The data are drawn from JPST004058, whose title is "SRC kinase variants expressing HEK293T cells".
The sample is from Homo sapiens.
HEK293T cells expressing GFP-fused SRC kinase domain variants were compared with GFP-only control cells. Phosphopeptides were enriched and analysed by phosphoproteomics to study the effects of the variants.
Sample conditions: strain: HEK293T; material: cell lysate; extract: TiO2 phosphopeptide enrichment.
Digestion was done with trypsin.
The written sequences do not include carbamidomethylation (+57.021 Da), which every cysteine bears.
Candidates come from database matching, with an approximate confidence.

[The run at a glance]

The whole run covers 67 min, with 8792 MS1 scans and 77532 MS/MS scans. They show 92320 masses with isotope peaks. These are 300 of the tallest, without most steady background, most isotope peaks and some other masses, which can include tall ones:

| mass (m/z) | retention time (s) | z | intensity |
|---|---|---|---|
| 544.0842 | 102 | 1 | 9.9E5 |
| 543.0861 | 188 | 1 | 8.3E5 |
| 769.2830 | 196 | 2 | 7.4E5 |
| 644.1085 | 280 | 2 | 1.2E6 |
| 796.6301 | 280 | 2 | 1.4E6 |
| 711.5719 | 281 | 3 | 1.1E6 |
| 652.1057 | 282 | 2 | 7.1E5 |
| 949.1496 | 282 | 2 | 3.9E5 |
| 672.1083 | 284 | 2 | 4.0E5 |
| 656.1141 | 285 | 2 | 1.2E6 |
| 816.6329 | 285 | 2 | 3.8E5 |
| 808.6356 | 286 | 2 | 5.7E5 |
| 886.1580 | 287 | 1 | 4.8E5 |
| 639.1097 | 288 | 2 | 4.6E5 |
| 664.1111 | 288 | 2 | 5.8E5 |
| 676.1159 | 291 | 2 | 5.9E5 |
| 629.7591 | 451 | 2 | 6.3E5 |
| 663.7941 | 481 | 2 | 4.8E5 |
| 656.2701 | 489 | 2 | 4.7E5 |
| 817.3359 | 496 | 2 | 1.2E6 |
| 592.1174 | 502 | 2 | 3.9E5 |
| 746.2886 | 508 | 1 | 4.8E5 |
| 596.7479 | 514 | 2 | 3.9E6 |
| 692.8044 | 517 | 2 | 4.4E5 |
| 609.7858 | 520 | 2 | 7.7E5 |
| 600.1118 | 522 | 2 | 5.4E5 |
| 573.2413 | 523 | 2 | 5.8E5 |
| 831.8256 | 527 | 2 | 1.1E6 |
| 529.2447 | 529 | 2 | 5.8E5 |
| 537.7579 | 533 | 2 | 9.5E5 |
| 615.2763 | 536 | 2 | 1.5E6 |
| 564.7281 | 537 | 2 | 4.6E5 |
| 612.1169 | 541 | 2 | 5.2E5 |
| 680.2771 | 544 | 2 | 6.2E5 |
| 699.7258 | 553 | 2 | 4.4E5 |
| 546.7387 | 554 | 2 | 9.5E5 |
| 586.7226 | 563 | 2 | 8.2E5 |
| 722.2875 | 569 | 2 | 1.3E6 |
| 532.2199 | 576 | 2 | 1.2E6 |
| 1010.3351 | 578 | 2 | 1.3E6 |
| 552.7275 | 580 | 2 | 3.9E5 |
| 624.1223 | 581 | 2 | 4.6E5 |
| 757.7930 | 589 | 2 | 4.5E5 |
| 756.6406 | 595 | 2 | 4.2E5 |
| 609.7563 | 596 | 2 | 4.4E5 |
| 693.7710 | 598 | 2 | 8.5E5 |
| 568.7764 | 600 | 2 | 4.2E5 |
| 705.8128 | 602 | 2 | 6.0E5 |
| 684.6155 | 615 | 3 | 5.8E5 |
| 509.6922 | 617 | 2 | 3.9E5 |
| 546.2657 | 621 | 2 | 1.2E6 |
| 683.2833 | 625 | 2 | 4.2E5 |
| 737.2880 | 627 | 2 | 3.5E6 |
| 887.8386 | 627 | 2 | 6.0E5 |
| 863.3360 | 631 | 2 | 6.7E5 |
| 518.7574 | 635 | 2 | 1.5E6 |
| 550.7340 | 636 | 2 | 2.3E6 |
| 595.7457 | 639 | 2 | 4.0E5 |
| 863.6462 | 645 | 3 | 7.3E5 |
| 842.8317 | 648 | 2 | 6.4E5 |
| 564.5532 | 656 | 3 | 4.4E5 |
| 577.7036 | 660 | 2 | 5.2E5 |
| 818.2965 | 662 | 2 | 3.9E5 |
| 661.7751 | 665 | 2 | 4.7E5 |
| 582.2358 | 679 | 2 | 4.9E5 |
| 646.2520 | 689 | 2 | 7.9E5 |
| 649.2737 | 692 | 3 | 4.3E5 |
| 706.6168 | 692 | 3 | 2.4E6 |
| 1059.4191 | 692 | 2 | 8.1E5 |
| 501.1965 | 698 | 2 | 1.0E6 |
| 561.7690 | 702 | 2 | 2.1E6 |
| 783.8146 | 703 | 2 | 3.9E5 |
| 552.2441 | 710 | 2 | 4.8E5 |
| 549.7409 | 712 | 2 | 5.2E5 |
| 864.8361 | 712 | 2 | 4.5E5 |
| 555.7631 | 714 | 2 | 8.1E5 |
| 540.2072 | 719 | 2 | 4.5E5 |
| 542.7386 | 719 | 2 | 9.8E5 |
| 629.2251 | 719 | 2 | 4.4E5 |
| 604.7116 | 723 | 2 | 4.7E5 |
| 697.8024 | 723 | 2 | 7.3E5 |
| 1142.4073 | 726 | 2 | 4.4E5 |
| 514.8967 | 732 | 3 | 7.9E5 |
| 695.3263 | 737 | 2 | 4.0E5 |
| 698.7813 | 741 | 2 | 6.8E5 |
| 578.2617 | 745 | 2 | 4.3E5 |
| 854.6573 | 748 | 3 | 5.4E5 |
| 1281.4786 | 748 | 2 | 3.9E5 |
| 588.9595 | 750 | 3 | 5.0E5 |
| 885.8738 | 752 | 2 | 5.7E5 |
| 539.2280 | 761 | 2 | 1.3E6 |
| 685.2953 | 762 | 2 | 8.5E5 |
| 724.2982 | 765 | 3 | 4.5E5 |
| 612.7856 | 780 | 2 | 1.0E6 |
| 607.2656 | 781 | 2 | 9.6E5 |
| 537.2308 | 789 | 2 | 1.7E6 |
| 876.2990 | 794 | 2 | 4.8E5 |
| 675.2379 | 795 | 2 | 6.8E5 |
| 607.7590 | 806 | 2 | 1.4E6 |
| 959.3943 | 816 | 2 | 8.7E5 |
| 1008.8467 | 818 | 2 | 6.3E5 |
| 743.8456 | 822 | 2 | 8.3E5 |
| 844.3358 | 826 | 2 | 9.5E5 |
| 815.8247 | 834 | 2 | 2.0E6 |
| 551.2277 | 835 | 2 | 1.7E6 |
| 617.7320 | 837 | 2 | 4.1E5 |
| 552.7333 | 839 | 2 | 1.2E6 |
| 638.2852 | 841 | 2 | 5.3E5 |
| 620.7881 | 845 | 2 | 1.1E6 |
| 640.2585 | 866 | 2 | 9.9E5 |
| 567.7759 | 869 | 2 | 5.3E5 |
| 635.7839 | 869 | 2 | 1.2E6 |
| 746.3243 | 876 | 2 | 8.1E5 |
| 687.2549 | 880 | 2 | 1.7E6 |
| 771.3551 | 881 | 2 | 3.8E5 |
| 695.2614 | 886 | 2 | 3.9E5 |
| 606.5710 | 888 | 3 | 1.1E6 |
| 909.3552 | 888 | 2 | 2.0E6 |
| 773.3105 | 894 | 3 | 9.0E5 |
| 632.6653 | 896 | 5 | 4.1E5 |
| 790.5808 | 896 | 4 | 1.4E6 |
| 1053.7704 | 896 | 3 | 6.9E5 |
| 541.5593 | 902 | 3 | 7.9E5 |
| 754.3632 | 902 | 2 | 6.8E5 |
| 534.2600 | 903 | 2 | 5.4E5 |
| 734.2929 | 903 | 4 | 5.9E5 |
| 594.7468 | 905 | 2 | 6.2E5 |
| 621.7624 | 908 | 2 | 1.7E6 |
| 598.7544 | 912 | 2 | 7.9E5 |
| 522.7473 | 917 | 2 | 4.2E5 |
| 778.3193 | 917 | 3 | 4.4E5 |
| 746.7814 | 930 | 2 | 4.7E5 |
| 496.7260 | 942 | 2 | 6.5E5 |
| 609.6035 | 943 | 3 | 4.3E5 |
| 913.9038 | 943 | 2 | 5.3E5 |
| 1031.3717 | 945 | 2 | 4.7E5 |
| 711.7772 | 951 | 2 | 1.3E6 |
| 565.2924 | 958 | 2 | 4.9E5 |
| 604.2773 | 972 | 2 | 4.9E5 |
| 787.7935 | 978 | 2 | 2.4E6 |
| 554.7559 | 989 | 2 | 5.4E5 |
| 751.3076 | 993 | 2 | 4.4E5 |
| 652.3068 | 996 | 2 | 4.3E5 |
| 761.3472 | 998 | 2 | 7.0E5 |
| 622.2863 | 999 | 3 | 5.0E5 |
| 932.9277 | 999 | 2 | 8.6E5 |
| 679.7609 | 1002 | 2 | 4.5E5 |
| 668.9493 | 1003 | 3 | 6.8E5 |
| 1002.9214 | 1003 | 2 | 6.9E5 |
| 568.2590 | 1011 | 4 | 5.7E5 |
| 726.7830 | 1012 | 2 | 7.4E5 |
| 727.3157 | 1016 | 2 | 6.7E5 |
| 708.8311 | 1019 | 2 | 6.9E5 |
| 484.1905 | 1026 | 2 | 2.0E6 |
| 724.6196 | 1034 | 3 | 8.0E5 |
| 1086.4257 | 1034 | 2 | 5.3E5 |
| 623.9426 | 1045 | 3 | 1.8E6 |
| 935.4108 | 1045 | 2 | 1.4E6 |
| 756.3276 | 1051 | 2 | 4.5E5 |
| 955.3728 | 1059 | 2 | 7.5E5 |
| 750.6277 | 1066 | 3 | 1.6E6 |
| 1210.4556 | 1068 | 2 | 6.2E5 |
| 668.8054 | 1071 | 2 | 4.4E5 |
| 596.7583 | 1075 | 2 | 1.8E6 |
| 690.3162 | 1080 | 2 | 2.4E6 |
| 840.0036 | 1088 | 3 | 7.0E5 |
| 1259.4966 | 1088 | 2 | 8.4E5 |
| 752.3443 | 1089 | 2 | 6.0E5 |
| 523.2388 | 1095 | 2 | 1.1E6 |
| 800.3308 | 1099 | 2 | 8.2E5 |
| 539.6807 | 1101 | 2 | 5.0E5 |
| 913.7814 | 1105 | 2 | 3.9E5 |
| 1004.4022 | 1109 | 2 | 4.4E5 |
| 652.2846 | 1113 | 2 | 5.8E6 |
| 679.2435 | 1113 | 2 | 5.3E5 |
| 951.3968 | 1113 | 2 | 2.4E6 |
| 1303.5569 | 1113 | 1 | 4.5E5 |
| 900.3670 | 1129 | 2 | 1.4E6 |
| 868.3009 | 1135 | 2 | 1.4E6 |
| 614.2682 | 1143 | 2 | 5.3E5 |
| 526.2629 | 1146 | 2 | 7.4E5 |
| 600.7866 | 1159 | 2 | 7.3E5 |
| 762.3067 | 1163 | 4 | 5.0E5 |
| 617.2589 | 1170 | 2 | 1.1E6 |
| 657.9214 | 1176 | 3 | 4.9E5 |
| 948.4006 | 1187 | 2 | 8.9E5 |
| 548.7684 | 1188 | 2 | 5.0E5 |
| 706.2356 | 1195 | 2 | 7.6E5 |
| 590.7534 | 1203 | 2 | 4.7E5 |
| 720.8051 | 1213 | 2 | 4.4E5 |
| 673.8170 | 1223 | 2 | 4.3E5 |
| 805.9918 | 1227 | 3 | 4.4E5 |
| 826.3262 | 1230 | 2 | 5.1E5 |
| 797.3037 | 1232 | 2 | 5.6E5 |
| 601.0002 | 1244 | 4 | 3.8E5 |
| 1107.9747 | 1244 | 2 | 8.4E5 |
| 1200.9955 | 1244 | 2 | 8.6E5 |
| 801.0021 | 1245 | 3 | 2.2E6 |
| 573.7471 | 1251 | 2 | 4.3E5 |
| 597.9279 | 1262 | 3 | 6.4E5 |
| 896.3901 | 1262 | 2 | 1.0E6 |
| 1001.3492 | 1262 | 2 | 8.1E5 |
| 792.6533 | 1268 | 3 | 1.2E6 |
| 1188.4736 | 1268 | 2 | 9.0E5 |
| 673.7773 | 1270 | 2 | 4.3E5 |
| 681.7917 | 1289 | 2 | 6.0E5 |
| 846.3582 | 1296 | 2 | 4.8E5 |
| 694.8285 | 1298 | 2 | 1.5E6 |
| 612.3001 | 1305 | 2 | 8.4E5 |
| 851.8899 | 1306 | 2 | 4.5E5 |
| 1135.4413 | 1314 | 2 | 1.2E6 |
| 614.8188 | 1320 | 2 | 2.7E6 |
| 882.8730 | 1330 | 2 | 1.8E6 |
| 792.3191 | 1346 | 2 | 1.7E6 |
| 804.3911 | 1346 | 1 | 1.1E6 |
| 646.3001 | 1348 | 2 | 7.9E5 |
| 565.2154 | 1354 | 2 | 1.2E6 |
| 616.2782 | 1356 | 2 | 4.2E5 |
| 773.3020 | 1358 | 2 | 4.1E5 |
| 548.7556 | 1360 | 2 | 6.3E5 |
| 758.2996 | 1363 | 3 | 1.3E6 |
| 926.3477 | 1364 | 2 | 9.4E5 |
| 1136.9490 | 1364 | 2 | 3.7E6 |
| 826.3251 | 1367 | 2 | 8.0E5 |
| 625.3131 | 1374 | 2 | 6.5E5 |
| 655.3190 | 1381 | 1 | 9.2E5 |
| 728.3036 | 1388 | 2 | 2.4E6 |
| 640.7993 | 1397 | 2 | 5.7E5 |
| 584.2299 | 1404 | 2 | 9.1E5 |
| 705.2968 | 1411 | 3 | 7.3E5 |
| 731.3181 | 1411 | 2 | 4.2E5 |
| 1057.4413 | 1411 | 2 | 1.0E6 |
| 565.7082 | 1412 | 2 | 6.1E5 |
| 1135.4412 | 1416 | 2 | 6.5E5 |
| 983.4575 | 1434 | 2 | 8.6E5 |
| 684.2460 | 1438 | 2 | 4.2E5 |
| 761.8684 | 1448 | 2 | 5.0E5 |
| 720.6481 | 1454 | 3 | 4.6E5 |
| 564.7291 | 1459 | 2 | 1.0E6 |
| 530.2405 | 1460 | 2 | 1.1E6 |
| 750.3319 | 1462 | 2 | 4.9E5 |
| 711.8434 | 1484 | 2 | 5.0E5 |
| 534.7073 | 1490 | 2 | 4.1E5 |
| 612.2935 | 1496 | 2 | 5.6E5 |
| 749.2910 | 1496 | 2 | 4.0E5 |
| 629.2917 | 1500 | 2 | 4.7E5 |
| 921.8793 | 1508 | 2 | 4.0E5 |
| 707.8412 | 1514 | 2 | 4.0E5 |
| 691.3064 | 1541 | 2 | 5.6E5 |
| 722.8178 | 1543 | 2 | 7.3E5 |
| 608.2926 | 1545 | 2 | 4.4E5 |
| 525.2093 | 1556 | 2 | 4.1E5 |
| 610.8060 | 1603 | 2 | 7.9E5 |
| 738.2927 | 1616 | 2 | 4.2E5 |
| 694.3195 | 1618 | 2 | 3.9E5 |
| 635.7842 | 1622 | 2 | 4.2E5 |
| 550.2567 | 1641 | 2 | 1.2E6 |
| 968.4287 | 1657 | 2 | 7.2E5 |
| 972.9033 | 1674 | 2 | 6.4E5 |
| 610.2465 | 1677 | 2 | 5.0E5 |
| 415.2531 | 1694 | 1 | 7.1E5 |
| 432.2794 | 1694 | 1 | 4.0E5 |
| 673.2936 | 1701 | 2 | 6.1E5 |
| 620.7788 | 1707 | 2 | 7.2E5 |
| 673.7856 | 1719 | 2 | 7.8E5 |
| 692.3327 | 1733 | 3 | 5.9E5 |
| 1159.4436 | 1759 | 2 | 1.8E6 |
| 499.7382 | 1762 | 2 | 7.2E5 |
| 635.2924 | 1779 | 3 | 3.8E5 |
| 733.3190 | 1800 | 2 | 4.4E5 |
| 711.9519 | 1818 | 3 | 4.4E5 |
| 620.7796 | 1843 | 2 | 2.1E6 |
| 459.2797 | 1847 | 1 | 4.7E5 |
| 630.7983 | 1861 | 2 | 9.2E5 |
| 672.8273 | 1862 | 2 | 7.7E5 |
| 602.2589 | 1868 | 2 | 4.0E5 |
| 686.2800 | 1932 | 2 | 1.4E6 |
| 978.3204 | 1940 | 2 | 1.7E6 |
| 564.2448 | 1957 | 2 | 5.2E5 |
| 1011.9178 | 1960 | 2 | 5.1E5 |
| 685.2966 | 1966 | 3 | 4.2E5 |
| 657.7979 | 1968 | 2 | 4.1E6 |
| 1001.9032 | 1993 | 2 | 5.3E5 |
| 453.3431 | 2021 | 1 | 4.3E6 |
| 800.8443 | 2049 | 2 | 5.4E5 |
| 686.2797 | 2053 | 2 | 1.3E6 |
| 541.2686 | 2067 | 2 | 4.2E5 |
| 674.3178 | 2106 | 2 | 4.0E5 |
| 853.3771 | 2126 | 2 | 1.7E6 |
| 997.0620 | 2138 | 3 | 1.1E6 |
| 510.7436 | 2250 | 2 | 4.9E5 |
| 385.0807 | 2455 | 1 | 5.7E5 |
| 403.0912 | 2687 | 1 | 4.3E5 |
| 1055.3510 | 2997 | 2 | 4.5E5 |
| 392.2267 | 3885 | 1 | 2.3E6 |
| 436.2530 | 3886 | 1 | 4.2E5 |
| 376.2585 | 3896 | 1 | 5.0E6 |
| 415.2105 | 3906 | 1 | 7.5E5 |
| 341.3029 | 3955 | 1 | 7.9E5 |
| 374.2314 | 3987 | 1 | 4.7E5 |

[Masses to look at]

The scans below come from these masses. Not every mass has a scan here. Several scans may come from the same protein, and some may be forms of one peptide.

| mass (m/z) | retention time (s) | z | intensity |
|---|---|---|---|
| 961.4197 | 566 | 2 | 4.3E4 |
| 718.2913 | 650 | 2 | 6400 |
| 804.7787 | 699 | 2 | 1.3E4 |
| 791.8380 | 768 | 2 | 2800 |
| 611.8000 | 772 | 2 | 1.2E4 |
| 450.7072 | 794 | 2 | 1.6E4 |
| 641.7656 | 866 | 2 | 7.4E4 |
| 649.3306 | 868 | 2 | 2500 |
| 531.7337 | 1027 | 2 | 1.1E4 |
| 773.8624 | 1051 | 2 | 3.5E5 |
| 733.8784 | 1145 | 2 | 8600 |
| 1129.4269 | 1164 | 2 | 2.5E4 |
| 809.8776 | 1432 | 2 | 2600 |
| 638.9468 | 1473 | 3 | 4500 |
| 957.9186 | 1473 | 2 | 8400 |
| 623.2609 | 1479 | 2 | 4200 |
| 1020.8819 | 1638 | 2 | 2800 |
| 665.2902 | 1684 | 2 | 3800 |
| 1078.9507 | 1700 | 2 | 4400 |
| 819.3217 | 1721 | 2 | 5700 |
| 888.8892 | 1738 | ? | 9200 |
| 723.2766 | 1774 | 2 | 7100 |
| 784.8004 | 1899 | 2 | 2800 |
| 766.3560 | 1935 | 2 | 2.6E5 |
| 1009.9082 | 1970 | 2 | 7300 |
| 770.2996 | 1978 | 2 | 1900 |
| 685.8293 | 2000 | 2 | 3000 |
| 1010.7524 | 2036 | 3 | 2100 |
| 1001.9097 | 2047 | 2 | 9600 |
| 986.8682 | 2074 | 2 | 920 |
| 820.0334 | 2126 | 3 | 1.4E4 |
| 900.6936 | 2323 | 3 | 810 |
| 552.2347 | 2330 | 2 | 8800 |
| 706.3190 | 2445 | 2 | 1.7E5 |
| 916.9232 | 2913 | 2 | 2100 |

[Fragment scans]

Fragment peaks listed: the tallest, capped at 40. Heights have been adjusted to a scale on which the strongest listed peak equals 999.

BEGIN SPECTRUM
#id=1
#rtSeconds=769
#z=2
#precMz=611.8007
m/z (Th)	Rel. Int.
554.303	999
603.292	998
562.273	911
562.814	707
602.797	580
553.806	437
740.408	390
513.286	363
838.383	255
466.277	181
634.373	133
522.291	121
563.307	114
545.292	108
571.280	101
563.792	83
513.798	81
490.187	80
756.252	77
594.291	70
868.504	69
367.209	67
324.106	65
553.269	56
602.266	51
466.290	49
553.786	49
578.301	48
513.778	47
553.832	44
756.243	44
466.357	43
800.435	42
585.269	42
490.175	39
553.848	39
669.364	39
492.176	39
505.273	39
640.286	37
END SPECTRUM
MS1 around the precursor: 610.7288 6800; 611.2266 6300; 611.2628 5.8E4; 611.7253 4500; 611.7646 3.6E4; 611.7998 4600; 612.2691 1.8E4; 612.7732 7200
Candidate sequences:
1. QQKPTLS(+79.97)GQR, 0.75
2. QQKPT(+79.97)LSGQR, 0.10
Fragment assignments for the first candidate:
mz,ion
367.209,b3-H2O
562.814,p-H3PO4 2+
602.797,p-H2O 2+
603.292,p-NH3 2+
640.286,y5
740.408,y7-H3PO4
838.383,y7
868.504,y8-H3PO4

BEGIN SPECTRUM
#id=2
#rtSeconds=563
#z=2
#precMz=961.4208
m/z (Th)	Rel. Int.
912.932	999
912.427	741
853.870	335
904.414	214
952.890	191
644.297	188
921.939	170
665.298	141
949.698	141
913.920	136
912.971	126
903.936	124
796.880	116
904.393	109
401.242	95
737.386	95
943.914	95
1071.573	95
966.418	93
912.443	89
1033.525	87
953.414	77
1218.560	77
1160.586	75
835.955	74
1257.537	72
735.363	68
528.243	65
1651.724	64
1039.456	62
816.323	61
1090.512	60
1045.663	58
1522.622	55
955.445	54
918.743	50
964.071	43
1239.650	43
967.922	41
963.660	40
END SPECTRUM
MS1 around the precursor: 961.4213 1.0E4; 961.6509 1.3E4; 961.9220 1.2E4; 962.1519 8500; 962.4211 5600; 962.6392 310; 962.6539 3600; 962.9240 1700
Candidate sequences:
1. NTPSQHSHSIQHS(+79.97)PER, 0.80
2. NTPSQHSHS(+79.97)IQHSPER, 0.05
Fragment assignments for the first candidate:
mz,ion
528.243,b5
665.298,b6
853.870,y14 2+
904.393,y15 2+
912.427,p-H3PO4 2+
912.932,p-H3PO4 2+ iso1
1257.537,y10

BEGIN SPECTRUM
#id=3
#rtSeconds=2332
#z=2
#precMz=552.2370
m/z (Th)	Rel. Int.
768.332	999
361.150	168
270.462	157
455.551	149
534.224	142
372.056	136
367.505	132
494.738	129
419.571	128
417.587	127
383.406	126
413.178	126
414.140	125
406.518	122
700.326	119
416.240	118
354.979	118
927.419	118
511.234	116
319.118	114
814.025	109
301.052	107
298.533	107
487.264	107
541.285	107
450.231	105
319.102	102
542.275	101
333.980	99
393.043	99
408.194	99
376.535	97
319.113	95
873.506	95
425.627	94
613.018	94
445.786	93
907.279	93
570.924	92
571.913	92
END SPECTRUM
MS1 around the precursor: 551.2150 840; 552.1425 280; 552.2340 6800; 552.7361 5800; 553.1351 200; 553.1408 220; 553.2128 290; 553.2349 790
Candidate sequences: not identified

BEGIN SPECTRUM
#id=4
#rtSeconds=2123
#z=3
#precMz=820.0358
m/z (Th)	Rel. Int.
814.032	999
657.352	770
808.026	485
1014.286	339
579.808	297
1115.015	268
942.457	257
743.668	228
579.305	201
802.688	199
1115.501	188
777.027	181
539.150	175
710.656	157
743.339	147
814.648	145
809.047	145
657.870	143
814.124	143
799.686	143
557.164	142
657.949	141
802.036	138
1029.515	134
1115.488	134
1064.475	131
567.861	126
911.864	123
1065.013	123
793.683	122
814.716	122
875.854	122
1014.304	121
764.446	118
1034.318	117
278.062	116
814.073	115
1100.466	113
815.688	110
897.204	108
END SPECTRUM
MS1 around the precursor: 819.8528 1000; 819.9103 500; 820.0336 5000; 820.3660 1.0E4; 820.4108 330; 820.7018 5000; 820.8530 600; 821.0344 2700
Candidate sequences:
1. ETTY(+79.97)Y(+79.97)DVLGVKPNATQEELK, 0.55
Fragment assignments:
mz,ion
557.164,b4-H2O
579.305,y10 2+
657.352,y12 2+
743.339,y18 3+
743.668,y18 3+ iso1
814.032,p-H2O 3+
942.457,y16 2+
1014.286,b7-H2O
1029.515,y9

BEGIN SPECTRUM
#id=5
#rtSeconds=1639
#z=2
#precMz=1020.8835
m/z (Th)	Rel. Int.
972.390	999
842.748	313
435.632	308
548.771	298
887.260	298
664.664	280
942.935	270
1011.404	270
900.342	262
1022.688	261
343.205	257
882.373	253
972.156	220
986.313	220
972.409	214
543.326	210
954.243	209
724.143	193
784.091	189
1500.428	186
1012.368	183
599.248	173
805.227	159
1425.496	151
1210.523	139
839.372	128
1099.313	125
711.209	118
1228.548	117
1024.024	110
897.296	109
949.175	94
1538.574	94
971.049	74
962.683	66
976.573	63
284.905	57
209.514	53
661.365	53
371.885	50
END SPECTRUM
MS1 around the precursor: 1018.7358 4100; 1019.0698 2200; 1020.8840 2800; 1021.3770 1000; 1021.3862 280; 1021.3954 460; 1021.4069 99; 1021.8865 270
Candidate sequences:
1. MNEEISS(+79.97)DSES(+79.97)ESLAPR, 0.25
2. MNEEIS(+79.97)SDSES(+79.97)ESLAPR, 0.20
3. MNEEIS(+79.97)SDS(+79.97)ESESLAPR, 0.10
4. MNEEIS(+79.97)S(+79.97)DSESESLAPR, 0.10
Fragment assignments for the first candidate:
mz,ion
343.205,y3
543.326,y5
599.248,b5-H2O
839.372,y7
986.313,b8
1012.368,p-NH3 2+

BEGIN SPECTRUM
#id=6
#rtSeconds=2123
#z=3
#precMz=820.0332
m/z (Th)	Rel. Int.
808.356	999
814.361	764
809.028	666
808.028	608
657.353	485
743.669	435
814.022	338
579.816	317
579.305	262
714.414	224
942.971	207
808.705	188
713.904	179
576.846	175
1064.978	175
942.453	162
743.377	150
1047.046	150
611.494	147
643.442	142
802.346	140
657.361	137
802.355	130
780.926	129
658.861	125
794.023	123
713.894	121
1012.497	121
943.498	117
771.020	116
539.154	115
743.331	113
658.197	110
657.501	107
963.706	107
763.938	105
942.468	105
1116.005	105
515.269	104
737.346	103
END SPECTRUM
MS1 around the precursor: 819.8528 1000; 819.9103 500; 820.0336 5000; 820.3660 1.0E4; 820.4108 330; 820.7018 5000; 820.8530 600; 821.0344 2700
Candidate sequences:
1. ETTY(+79.97)Y(+79.97)DVLGVKPNATQEELK, 0.70
2. ET(+79.97)TYY(+79.97)DVLGVKPNATQEELK, 0.10
3. ETT(+79.97)YY(+79.97)DVLGVKPNATQEELK, 0.10
Fragment assignments for the first candidate:
mz,ion
515.269,y9 2+
579.305,y10 2+
657.353,y12 2+
713.894,y13 2+
743.331,y18 3+
814.022,p-H2O 3+
814.361,p-NH3 3+
942.468,y16 2+
942.971,y16 2+ iso1
1012.497,y9-NH3

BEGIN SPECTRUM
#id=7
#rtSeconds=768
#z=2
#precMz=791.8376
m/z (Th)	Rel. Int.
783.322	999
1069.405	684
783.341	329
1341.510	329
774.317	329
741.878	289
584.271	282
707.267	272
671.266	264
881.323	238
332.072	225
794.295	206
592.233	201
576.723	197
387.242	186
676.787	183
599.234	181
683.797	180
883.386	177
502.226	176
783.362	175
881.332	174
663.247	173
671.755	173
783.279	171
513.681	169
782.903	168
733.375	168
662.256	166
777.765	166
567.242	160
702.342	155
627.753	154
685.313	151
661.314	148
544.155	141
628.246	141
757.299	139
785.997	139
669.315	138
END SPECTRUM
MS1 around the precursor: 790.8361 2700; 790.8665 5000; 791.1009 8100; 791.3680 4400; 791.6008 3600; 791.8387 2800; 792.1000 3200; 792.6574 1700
Candidate sequences:
1. QLSGQSTSSDTTY(+79.97)K, 0.98
Fragment assignments:
mz,ion
584.271,b6-NH3
592.233,y4
599.234,y10 2+
627.753,y11 2+
662.256,y12-H2O 2+
671.266,y12 2+
685.313,b7-NH3
702.342,b7
707.267,y5
783.322,p-NH3 2+
794.295,y6
881.332,y7
1069.405,y9
1341.510,y12

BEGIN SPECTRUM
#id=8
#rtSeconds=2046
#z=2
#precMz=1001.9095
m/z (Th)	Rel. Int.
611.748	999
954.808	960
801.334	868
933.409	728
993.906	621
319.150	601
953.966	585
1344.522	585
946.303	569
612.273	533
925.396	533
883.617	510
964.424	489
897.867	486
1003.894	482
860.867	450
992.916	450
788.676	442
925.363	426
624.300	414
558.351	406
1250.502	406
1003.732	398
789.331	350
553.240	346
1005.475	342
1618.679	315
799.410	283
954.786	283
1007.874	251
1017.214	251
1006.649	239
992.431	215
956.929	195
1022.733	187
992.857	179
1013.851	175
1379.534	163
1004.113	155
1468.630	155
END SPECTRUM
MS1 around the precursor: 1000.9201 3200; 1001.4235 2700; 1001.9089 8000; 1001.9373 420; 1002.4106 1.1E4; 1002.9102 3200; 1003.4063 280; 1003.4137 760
Candidate sequences:
1. HAQDTAEGDDVTY(+79.97)MLEK, 0.85
Fragment assignments:
mz,ion
319.150,b3-H2O
553.240,b5
611.748,b12-H2O 2+
897.867,y15 2+
925.363,b9
992.916,p-H2O 2+
1250.502,y10
1379.534,y11

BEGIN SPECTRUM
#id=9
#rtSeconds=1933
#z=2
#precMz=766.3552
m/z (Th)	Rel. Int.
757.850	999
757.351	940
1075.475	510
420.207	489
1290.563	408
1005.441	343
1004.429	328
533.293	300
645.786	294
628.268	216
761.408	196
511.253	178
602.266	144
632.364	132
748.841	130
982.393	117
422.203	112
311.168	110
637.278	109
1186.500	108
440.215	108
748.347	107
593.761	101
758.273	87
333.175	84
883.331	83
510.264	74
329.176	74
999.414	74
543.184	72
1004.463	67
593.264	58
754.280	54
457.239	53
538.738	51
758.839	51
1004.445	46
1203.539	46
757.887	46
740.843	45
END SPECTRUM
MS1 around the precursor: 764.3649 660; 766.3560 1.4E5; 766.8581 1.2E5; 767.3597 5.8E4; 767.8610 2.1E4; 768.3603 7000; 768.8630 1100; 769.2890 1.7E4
Candidate sequences:
1. QISQAY(+79.97)EVLSDAK, 0.99
Fragment assignments:
mz,ion
311.168,b3-H2O
329.176,b3
333.175,y3
420.207,y4
440.215,b4-NH3
457.239,b4
510.264,b5-H2O
511.253,b5-NH3
533.293,y5
543.184,int AY(+79.97)EV
593.264,y10-H2O 2+
593.761,y10-NH3 2+
602.266,y10 2+
632.364,y6
637.278,y11-NH3 2+
645.786,y11 2+
754.280,b6-NH3
757.351,p-H2O 2+
757.850,p-NH3 2+
761.408,y7
883.331,b7-NH3
982.393,b8-NH3
999.414,b8
1004.429,y8
1005.441,y8 iso1
1075.475,y9
1186.500,y10-NH3
1203.539,y10
1290.563,y11

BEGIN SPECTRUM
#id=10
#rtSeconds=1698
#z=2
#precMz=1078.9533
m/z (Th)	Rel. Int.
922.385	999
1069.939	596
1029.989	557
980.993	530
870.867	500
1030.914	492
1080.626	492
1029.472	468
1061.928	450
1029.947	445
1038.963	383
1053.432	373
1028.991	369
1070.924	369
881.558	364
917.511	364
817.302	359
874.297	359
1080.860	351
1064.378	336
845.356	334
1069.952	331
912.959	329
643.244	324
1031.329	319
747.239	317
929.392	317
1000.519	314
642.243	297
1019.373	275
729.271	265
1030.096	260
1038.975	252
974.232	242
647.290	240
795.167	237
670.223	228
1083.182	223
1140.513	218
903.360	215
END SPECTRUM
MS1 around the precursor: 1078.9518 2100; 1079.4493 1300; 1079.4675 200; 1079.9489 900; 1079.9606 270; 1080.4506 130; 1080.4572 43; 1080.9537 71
Candidate sequences:
1. LSDTTEYQPILS(+79.97)SY(+79.97)SHR, 0.35
2. LSDTTEY(+79.97)QPILSSY(+79.97)SHR, 0.10
3. LSDTTEYQPILS(+79.97)SYS(+79.97)HR, 0.10
4. LSDTTEY(+79.97)QPILSSYS(+79.97)HR, 0.10
Fragment assignments for the first candidate:
mz,ion
642.243,y4
647.290,b6
729.271,y5
870.867,y13 2+
1029.947,p-H3PO4 2+
1069.939,p-H2O 2+

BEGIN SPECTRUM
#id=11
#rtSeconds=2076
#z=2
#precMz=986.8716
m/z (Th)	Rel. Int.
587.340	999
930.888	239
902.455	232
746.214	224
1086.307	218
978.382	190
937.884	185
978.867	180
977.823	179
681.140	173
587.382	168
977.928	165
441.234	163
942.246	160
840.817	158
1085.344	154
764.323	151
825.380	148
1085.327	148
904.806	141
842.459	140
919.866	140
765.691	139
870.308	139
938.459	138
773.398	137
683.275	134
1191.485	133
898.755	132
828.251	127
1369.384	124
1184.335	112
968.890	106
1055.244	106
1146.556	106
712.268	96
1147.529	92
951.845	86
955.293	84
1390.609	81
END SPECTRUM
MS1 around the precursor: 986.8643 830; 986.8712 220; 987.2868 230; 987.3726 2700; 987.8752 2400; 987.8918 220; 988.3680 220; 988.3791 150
Candidate sequences:
1. QDGS(+79.97)DDEDEEWPTLEK, 0.75
Fragment assignments:
mz,ion
441.234,int PTLE
587.340,y5
681.140,b6-NH3
902.455,y7
937.884,p-H3PO4 2+
942.246,b8
1369.384,b11-NH3
1390.609,y11

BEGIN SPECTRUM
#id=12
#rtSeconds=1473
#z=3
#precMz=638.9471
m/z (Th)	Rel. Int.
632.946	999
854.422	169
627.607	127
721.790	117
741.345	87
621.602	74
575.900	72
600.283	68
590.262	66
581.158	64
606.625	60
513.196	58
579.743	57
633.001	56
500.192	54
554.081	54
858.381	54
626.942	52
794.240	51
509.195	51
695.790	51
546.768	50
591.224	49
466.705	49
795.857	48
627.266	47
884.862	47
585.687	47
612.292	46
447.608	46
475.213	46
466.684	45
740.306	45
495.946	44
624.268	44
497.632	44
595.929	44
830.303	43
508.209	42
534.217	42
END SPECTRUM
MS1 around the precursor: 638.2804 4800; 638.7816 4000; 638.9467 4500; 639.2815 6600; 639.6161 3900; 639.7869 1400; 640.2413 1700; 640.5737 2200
Candidate sequences:
1. EAEHLY(+79.97)HTLESSYQK, 0.90
Fragment assignments:
mz,ion
546.768,y9 2+
595.929,y14 3+
612.292,y5
632.946,p-H2O 3+
695.790,b11 2+
741.345,y6
854.422,y7
884.862,b14 2+

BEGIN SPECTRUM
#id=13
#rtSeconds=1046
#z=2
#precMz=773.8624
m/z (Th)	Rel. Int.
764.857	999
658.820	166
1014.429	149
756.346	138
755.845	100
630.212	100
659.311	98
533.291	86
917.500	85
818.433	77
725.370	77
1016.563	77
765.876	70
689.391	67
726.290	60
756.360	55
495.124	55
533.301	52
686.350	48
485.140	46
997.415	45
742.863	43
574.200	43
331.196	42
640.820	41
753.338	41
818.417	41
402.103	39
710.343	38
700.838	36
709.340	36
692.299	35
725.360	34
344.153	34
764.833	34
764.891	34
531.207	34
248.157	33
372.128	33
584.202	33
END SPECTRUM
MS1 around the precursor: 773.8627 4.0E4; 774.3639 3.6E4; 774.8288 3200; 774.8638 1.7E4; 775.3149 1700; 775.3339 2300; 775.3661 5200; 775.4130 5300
Candidate sequences:
1. ETGY(+79.97)VVERPSTTK, 0.99
Fragment assignments:
mz,ion
248.157,y2
331.196,y3-H2O
402.103,int TGY(+79.97)
533.291,y5
630.212,b5
658.820,y11 2+
689.391,y6
692.299,b12-NH3 2+
700.838,y12-NH3 2+
709.340,y12 2+
764.857,p-H2O 2+
818.433,y7
917.500,y8
997.415,b8-NH3
1014.429,b8
1016.563,y9

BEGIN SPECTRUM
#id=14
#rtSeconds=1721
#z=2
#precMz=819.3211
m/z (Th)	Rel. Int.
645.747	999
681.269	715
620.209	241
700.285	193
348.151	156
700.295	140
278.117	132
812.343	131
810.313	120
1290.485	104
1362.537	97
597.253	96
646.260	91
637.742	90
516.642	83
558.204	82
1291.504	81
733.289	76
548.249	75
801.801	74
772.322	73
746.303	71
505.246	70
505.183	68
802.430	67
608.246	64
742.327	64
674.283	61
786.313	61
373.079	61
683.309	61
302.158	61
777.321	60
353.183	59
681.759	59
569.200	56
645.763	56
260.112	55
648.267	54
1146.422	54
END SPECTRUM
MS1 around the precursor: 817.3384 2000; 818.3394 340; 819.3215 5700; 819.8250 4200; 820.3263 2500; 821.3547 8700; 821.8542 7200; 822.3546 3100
Candidate sequences:
1. EFAPSDEELDSY(+79.97)R, 0.85
Fragment assignments:
mz,ion
348.151,b3
505.183,y3
558.204,int PSDEE
620.209,y4
645.747,y10 2+
681.269,y11 2+
733.289,y5
810.313,p-H2O 2+
1290.485,y10

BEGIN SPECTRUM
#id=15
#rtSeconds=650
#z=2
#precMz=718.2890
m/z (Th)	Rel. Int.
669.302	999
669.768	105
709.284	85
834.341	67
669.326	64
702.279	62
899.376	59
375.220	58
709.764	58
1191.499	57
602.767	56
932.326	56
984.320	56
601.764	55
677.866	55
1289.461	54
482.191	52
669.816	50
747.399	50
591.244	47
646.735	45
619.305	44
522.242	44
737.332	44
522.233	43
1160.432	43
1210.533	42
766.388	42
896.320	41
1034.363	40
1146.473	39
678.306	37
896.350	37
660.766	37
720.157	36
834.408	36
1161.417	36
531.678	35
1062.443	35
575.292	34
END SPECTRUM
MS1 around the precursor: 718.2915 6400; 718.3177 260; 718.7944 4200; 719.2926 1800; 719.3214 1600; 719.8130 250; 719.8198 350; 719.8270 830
Candidate sequences:
1. YRSDS(+79.97)QDEVEK, 0.98
Fragment assignments:
mz,ion
375.220,y3
482.191,b8-H3PO4 2+
522.233,b4
591.244,b5-H3PO4
619.305,y5
669.302,p-H3PO4 2+
709.284,p-H2O 2+
709.764,p-NH3 2+
834.341,b7-H3PO4
896.350,y7-H2O
932.326,b7
1062.443,b9-H3PO4
1160.432,b9
1191.499,b10-H3PO4
1289.461,b10

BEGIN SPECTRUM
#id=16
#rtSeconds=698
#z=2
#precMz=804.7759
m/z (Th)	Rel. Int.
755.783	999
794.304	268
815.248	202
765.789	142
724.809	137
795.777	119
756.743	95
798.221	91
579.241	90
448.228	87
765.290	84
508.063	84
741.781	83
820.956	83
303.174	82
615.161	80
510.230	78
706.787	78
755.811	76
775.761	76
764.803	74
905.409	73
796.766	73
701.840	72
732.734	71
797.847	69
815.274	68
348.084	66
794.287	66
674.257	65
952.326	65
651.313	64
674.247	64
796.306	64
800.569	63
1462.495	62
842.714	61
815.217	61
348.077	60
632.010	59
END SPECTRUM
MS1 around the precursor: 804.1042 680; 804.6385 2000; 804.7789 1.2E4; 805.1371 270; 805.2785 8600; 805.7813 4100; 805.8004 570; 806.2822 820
Candidate sequences:
1. GAY(+79.97)REHPY(+79.97)GRY(+79.97), 0.60
Fragment assignments:
mz,ion
674.257,b10 2+
755.783,p-H3PO4 2+
794.304,b6
795.777,p-H2O 2+
798.221,y5-NH3
815.248,y5
952.326,y6
1462.495,y9-H2O

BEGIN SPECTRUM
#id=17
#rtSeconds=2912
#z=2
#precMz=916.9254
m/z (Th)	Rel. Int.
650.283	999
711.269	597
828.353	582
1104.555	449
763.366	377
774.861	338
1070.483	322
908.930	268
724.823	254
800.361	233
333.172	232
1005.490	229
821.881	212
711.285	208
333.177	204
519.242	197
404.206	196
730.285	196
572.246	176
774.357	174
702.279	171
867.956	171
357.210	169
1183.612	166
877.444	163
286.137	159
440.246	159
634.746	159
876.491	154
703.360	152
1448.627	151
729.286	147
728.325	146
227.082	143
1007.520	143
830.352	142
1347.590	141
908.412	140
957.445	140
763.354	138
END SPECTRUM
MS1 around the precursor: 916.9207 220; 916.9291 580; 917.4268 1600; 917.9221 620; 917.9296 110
Candidate sequences:
1. VGEVTY(+79.97)VELLMDAEGK, 0.99
Fragment assignments:
mz,ion
286.137,b3
333.177,y3
519.242,y5
650.283,y6
711.269,b6-H2O
724.823,y12 2+
729.286,b6
763.366,y7
774.357,y13 2+
800.361,a7
828.353,b7
908.412,p-NH3 2+
1005.490,y9
1070.483,b9
1104.555,y10
1347.590,y11
1448.627,y12

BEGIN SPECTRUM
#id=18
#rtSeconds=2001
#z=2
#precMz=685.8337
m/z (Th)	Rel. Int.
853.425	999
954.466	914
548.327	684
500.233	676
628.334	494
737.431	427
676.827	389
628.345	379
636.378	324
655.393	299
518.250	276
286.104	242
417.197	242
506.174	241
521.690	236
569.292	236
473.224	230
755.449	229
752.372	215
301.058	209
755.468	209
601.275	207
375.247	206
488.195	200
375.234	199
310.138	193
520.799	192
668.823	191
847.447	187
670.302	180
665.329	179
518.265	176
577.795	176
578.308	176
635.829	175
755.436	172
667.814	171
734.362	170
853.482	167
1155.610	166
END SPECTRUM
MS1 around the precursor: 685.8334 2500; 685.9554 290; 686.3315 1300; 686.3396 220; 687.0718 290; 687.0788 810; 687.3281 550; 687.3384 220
Candidate sequences:
1. TDSLTTS(+79.97)PILSR, 0.75
2. TDSLTTSPILS(+79.97)R, 0.15
Fragment assignments for the first candidate:
mz,ion
286.104,b3-H2O
375.234,y3
417.197,b4
500.233,b5-H2O
518.250,b5
569.292,y10-NH3 2+
577.795,y10 2+
601.275,b6-H2O
676.827,p-H2O 2+
734.362,y6-H2O
752.372,y6
755.436,y7-H3PO4
853.425,y7
954.466,y8

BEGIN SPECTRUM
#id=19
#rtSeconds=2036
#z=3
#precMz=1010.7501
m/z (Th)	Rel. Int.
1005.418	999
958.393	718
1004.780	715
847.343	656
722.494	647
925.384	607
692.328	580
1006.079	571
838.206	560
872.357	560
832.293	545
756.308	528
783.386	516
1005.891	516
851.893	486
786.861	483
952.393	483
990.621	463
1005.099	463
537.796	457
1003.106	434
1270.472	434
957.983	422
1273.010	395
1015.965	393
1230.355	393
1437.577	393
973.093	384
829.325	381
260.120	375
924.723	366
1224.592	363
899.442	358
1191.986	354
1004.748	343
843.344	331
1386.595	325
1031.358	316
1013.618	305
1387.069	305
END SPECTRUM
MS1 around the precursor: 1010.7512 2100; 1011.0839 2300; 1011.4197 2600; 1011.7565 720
Candidate sequences:
1. SATPEPVTDNRDVEDMELS(+79.97)DVEDDGSK, 0.30
2. SATPEPVTDNRDVEDMELSDVEDDGS(+79.97)K, 0.30
Fragment assignments for the first candidate:
mz,ion
260.120,b3
783.386,b8
847.343,y8-NH3
1004.748,p-H2O 3+
1031.358,y9
1273.010,y22 2+

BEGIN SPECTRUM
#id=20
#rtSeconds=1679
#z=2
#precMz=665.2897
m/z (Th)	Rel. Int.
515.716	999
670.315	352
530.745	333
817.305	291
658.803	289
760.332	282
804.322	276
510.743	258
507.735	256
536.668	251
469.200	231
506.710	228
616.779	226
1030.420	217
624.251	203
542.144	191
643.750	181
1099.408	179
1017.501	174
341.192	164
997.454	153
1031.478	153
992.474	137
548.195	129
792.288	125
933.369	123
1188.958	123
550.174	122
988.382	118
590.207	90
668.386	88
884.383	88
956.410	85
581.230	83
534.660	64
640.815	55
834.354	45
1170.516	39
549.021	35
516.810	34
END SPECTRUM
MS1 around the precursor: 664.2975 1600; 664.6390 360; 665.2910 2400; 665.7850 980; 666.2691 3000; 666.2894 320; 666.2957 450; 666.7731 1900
Candidate sequences:
1. EGLPEDGTLY(+79.97)R, 0.90
Fragment assignments:
mz,ion
506.710,y8-H2O 2+
515.716,y8 2+
804.322,y6
933.369,y7
1030.420,y8

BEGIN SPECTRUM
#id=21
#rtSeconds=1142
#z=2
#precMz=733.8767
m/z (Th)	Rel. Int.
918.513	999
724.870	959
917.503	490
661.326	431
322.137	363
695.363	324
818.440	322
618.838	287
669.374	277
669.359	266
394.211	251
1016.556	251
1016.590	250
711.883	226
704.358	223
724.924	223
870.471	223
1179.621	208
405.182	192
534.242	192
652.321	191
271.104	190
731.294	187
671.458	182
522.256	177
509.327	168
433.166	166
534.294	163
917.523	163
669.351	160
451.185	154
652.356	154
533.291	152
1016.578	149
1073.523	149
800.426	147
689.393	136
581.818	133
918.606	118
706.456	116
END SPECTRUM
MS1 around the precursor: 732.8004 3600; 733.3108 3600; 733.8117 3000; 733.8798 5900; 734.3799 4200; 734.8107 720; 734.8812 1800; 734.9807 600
Against scan 13, this peptide measures about 79.97 Da lighter. The peaks in common include scan 13's y5, y6, y7, y8 and y9. Moved by the same mass, divided by the ion's charge: that scan's y11 2+ to 618.838, y12 2+ to 669.359.
Candidate sequences:
1. ETGYVVERPSTTK, 0.99
Fragment assignments:
mz,ion
433.166,b4-H2O
451.185,b4
533.291,y5
581.818,y10-NH3 2+
618.838,y11 2+
652.321,b12-NH3 2+
669.359,y12 2+
689.393,y6
724.870,p-H2O 2+
800.426,y7-H2O
818.440,y7
917.503,y8
1016.578,y9
1179.621,y10

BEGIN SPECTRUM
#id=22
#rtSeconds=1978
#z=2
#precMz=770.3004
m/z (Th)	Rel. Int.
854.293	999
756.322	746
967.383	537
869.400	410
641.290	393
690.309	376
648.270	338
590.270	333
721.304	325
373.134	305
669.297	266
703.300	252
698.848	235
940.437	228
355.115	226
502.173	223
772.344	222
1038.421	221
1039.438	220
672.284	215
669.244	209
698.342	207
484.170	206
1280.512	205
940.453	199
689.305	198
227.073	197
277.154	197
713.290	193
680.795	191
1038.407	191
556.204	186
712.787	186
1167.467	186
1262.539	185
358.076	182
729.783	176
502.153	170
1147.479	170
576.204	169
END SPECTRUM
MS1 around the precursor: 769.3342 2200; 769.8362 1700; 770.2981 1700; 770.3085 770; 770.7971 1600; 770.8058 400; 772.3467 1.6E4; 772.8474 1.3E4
Candidate sequences:
1. EDQEALDYFS(+79.97)DK, 0.99
Fragment assignments:
mz,ion
373.134,b3
484.170,b4-H2O
502.173,b4
576.204,y4
641.290,y5-H3PO4
648.270,y10 2+
721.304,p-H3PO4 2+
756.322,y6-H3PO4
854.293,y6
869.400,y7-H3PO4
940.437,y8-H3PO4
967.383,y7
1038.421,y8
1167.467,y9

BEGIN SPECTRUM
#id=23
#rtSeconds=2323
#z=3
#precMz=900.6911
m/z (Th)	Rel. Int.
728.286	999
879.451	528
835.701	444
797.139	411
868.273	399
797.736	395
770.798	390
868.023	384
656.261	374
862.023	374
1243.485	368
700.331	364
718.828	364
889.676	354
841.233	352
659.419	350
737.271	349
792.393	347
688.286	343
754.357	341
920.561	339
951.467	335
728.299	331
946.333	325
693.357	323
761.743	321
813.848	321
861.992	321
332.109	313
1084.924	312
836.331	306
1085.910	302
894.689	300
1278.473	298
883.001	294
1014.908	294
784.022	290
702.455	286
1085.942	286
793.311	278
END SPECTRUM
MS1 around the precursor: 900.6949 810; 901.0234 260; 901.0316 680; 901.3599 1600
Candidate sequences:
1. SEDSLLRNS(+79.97)DEEESAS(+79.97)ESELWK, 0.15
2. SEDSLLRNS(+79.97)DEEES(+79.97)ASESELWK, 0.10
3. SEDSLLRNSDEEES(+79.97)AS(+79.97)ESELWK, 0.10
4. SEDSLLRNSDEEES(+79.97)ASES(+79.97)ELWK, 0.10
Fragment assignments for the first candidate:
mz,ion
332.109,b3
728.286,b12 2+
836.331,b14 2+
868.023,p-H3PO4 3+
894.689,p-H2O 3+
946.333,b16-H2O 2+
1084.924,y17 2+

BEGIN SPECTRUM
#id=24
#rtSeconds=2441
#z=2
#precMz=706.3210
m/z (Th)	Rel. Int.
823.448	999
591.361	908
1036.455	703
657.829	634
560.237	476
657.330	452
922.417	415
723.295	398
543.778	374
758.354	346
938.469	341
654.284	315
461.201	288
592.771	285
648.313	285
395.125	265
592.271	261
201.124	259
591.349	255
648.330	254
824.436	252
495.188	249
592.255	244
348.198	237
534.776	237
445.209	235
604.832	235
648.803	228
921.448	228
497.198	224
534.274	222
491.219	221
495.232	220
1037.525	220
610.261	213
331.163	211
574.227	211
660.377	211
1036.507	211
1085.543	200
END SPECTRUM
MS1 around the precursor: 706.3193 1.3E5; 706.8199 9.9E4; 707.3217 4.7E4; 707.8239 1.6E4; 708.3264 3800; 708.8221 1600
Candidate sequences:
1. DLFDYS(+79.97)PPLHK, 0.99
Fragment assignments:
mz,ion
201.124,a2
348.198,a3
491.219,b4
591.361,y5
592.255,y9 2+
648.803,y10 2+
654.284,b5
657.330,p-H3PO4 2+
657.829,p-H3PO4 2+ iso1
660.377,y6-H3PO4
723.295,b6-H3PO4
758.354,y6
823.448,y7-H3PO4
938.469,y8-H3PO4
1036.455,y8
1085.543,y9-H3PO4

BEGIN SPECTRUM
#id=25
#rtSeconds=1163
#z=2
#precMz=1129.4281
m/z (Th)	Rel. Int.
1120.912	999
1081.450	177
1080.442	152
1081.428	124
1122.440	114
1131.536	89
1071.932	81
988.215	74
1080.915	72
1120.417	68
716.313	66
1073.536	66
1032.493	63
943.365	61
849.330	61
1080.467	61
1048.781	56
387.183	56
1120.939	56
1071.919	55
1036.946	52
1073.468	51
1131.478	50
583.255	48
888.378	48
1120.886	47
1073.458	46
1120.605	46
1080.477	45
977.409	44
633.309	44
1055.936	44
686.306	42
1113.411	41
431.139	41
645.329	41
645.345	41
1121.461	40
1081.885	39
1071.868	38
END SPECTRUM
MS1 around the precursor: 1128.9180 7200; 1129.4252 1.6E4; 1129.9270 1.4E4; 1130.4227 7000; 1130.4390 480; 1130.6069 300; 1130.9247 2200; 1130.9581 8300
Candidate sequences:
1. QKFNDSEGDDTEETEDY(+79.97)R, 0.20
2. QKFNDSEGDDTEET(+79.97)EDYR, 0.15
3. QKFNDSEGDDT(+79.97)EETEDYR, 0.10
4. QKFNDS(+79.97)EGDDTEETEDYR, 0.10
Fragment assignments for the first candidate:
mz,ion
633.309,b5
888.378,b8-H2O
1080.442,p-H3PO4 2+
1120.417,p-H2O 2+
1120.912,p-NH3 2+

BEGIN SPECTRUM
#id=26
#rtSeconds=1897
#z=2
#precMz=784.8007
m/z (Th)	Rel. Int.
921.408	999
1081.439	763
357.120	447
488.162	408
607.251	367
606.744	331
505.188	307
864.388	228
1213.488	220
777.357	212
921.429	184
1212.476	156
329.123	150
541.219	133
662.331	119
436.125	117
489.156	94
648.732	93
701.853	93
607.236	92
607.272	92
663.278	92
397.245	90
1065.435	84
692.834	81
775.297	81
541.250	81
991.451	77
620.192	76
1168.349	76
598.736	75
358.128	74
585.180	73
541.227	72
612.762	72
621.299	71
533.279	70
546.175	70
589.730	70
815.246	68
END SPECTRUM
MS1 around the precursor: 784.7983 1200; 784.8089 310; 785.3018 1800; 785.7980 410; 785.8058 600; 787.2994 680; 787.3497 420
Candidate sequences:
1. Y(+79.97)IMCGSDEMNIR, 0.99
Fragment assignments:
mz,ion
329.123,a2
357.120,b2
488.162,b3
533.279,y4
541.227,y9 2+
606.744,y10 2+
607.251,y10 2+ iso1
662.331,y5
663.278,y11 2+
777.357,y6
864.388,y7
921.408,y8
1081.439,y9
1212.476,y10
1213.488,y10 iso1

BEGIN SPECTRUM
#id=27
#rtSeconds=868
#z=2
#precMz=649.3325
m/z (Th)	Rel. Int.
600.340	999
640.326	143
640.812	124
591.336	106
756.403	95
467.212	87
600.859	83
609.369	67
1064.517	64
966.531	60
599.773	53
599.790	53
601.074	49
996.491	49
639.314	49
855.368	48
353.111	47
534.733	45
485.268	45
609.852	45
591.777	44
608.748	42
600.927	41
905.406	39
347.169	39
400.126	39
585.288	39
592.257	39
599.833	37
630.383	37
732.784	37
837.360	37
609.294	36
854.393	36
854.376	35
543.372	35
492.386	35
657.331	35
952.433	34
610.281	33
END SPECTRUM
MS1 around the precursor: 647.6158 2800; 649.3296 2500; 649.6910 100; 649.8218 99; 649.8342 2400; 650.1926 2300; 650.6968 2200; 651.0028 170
Candidate sequences:
1. RKS(+79.97)TDSVPISK, 0.50
2. RKST(+79.97)DSVPISK, 0.30
Fragment assignments for the first candidate:
mz,ion
467.212,b8-H2O 2+
600.340,p-H3PO4 2+
630.383,y6
640.326,p-H2O 2+
640.812,p-NH3 2+
657.331,b6-H3PO4
756.403,b7-H3PO4
837.360,b7-NH3
854.376,b7
966.531,b9-H3PO4
1064.517,b9

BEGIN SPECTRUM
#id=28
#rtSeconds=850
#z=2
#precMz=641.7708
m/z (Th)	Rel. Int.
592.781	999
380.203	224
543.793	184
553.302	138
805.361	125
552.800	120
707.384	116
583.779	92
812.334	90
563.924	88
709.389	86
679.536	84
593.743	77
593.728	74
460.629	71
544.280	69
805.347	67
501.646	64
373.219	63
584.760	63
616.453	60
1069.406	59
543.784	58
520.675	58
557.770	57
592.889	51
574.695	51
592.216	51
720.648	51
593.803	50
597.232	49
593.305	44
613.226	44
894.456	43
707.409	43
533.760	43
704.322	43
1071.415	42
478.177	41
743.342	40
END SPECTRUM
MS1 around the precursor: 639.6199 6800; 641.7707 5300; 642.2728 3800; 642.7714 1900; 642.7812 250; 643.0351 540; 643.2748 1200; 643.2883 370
Candidate sequences:
1. RGPS(+79.97)PPAS(+79.97)PTR, 0.90
Fragment assignments:
mz,ion
373.219,y3
380.203,b4-H3PO4
478.177,b4
592.781,p-H3PO4 2+
707.384,y7-H3PO4
805.361,y7
812.334,b8-H3PO4
1069.406,y9

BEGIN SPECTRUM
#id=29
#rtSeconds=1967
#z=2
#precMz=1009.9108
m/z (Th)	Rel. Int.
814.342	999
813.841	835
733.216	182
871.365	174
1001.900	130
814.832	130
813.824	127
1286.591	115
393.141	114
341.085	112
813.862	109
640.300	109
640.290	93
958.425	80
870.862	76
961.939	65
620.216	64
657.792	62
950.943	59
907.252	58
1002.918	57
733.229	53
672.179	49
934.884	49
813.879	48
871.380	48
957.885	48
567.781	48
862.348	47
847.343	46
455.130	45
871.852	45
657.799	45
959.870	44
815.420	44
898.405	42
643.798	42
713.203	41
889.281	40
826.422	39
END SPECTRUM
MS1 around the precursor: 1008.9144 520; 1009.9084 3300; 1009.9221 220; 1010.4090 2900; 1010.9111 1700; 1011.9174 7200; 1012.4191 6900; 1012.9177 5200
Candidate sequences:
1. DYNPY(+79.97)PYSDAINTYDK, 0.90
Fragment assignments:
mz,ion
393.141,b3
455.130,int NPY(+79.97)
640.290,y5
643.798,y11 2+
733.229,b5
813.841,y13 2+
814.342,y13 2+ iso1
862.348,y14-NH3 2+
870.862,y14 2+
1286.591,y11

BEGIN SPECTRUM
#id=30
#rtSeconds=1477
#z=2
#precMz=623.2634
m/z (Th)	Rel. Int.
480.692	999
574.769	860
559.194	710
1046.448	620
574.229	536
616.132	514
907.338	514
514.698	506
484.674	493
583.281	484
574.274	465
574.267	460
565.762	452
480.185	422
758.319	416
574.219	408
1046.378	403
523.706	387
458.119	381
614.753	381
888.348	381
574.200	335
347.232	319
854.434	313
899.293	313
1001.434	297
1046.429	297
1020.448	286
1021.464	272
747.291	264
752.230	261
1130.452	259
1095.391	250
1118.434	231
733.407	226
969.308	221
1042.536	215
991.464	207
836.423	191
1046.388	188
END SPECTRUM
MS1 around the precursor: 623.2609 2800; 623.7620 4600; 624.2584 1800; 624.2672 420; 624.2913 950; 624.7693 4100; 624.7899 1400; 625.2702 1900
Candidate sequences:
1. HS(+79.97)SSGDTFSLK, 0.85
2. HSS(+79.97)SGDTFSLK, 0.10
Fragment assignments for the first candidate:
mz,ion
347.232,y3
574.274,p-H3PO4 2+
614.753,p-NH3 2+
752.230,b7
836.423,y8-H2O
854.434,y8
888.348,b9-H3PO4
899.293,b8
1001.434,b10-H3PO4

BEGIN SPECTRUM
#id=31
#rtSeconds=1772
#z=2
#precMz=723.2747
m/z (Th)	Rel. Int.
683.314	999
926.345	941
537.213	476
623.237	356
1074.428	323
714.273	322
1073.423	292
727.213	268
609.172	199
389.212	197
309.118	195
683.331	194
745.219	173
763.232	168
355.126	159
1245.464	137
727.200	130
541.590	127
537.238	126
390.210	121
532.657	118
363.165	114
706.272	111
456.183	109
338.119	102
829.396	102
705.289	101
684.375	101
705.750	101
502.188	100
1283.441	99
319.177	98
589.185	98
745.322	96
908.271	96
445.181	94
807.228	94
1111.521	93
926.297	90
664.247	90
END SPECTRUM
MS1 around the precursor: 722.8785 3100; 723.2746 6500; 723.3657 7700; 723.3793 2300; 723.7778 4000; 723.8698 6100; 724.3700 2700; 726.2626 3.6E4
Candidate sequences:
1. EAGDFY(+79.97)YMAGNK, 0.99
Fragment assignments:
mz,ion
355.126,b4-H2O
389.212,y4
502.188,b5-H2O
537.213,y8 2+
623.237,y10 2+
683.314,y6
714.273,p-H2O 2+
745.219,b6-H2O
763.232,b6
908.271,b7-H2O
926.297,b7
926.345,y7
1073.423,y8
1074.428,y8 iso1
1245.464,y10

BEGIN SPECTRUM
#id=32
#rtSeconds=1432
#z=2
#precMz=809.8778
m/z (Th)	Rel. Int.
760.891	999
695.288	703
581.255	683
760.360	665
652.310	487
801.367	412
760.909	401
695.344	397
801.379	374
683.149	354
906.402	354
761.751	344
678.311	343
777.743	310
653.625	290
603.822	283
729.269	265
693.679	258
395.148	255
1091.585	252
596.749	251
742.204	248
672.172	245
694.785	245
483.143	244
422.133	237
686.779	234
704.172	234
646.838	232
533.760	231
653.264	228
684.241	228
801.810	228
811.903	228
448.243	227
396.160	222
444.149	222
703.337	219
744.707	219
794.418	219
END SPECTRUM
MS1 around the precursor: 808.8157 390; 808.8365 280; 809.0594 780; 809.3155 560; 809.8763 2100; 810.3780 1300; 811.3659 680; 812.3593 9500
Candidate sequences:
1. LDSPAGTALSPS(+79.97)GHTK, 0.30
2. LDSPAGTALS(+79.97)PSGHTK, 0.20
3. LDSPAGTALSPSGHT(+79.97)K, 0.10
Fragment assignments for the first candidate:
mz,ion
646.838,y14-H3PO4 2+
652.310,y13 2+
695.344,b8-H2O
760.891,p-H3PO4 2+
801.367,p-NH3 2+
906.402,y8

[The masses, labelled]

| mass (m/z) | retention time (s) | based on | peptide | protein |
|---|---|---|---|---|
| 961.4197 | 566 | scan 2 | NTPSQHSHSIQHS(+79.97)PER (site uncertain) | BCLAF1 |
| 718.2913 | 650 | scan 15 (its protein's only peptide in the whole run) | YRSDS(+79.97)QDEVEK | MTFR1 (rests on one peptide) |
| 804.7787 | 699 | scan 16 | GAY(+79.97)REHPY(+79.97)GRY(+79.97) (uncertain) | KHDRBS1, if the peptide is right |
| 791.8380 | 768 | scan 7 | QLSGQSTSSDTTY(+79.97)K | TCF20 |
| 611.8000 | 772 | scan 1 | QQKPTLS(+79.97)GQR (site uncertain) | BZW1 |
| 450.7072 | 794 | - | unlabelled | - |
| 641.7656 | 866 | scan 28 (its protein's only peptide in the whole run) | RGPS(+79.97)PPAS(+79.97)PTR | PKN3 (rests on one peptide) |
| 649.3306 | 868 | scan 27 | RKS(+79.97)TDSVPISK (site uncertain) | TACC2 |
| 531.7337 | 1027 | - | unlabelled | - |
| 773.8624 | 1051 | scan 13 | ETGY(+79.97)VVERPSTTK | BCLAF1 |
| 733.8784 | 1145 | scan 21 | ETGYVVERPSTTK | BCLAF1 |
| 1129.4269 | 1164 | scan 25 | QKFNDSEGDDTEETEDY(+79.97)R (only a guess) | BCLAF1, if the peptide is right |
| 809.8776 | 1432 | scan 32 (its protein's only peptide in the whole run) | LDSPAGTALSPS(+79.97)GHTK (only a guess) | PYCR1, if the peptide is right (rests on one peptide) |
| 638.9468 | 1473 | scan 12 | EAEHLY(+79.97)HTLESSYQK | CLASP1 |
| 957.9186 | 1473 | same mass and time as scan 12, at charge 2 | EAEHLY(+79.97)HTLESSYQK | CLASP1 |
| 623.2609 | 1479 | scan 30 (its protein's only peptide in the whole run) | HS(+79.97)SSGDTFSLK (site uncertain) | NPHP3 (rests on one peptide) |
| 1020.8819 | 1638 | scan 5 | MNEEISS(+79.97)DSES(+79.97)ESLAPR (only a guess) | RRP9, if the peptide is right |
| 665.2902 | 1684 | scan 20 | EGLPEDGTLY(+79.97)R | GTF3C2 |
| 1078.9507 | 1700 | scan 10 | LSDTTEYQPILS(+79.97)SY(+79.97)SHR (only a guess) | RPRD2, if the peptide is right |
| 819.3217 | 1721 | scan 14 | EFAPSDEELDSY(+79.97)R | SPAG7 |
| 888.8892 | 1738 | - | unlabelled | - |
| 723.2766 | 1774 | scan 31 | EAGDFY(+79.97)YMAGNK | TCF20 |
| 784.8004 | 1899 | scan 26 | Y(+79.97)IMCGSDEMNIR | DCAF13 |
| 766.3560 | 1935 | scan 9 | QISQAY(+79.97)EVLSDAK | DNAJA1 |
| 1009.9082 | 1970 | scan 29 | DYNPY(+79.97)PYSDAINTYDK | CLASP1 |
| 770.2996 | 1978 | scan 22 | EDQEALDYFS(+79.97)DK | BCLAF1 |
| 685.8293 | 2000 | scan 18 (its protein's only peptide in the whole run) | TDSLTTS(+79.97)PILSR (site uncertain) | INTU (rests on one peptide) |
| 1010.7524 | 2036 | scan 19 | SATPEPVTDNRDVEDMELS(+79.97)DVEDDGSK (only a guess) | RPRD2, if the peptide is right |
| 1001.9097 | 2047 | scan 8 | HAQDTAEGDDVTY(+79.97)MLEK | CTTNBP2NL |
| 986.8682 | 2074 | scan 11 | QDGS(+79.97)DDEDEEWPTLEK (uncertain) | BYSL, if the peptide is right |
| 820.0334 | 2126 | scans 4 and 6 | ETTY(+79.97)Y(+79.97)DVLGVKPNATQEELK (site uncertain) | DNAJA1 |
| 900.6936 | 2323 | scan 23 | SEDSLLRNS(+79.97)DEEESAS(+79.97)ESELWK (only a guess) | FRA10AC1, if the peptide is right |
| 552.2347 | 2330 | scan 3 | unlabelled | - |
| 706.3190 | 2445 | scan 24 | DLFDYS(+79.97)PPLHK | BCLAF1 |
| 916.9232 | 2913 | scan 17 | VGEVTY(+79.97)VELLMDAEGK | HNRNPM |

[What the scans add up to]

- Scans 2, 13, 21, 22 and 24: 4 peptides of Bcl-2-associated transcription factor 1 (BCLAF1, Q9NYF8). These scans cover residues 256-271, 376-387, 463-475 and 507-517 of its 920 residues. Scan 25 may belong here too.
- Scans 6 and 9: 2 peptides of DnaJ homolog subfamily A member 1 (DNAJA1, P31689). These scans cover residues 4-23 and 47-59 of its 397 residues. Scan 4 may belong here too.
- Scans 7 and 31: 2 peptides of Transcription factor 20 (TCF20, Q9UGU0). These scans cover residues 85-96 and 536-549 of its 1960 residues.
- Scans 12 and 29: 2 peptides of CLIP-associating protein 1 (CLASP1, Q7Z460). These scans cover residues 520-534 and 1263-1278 of its 1538 residues.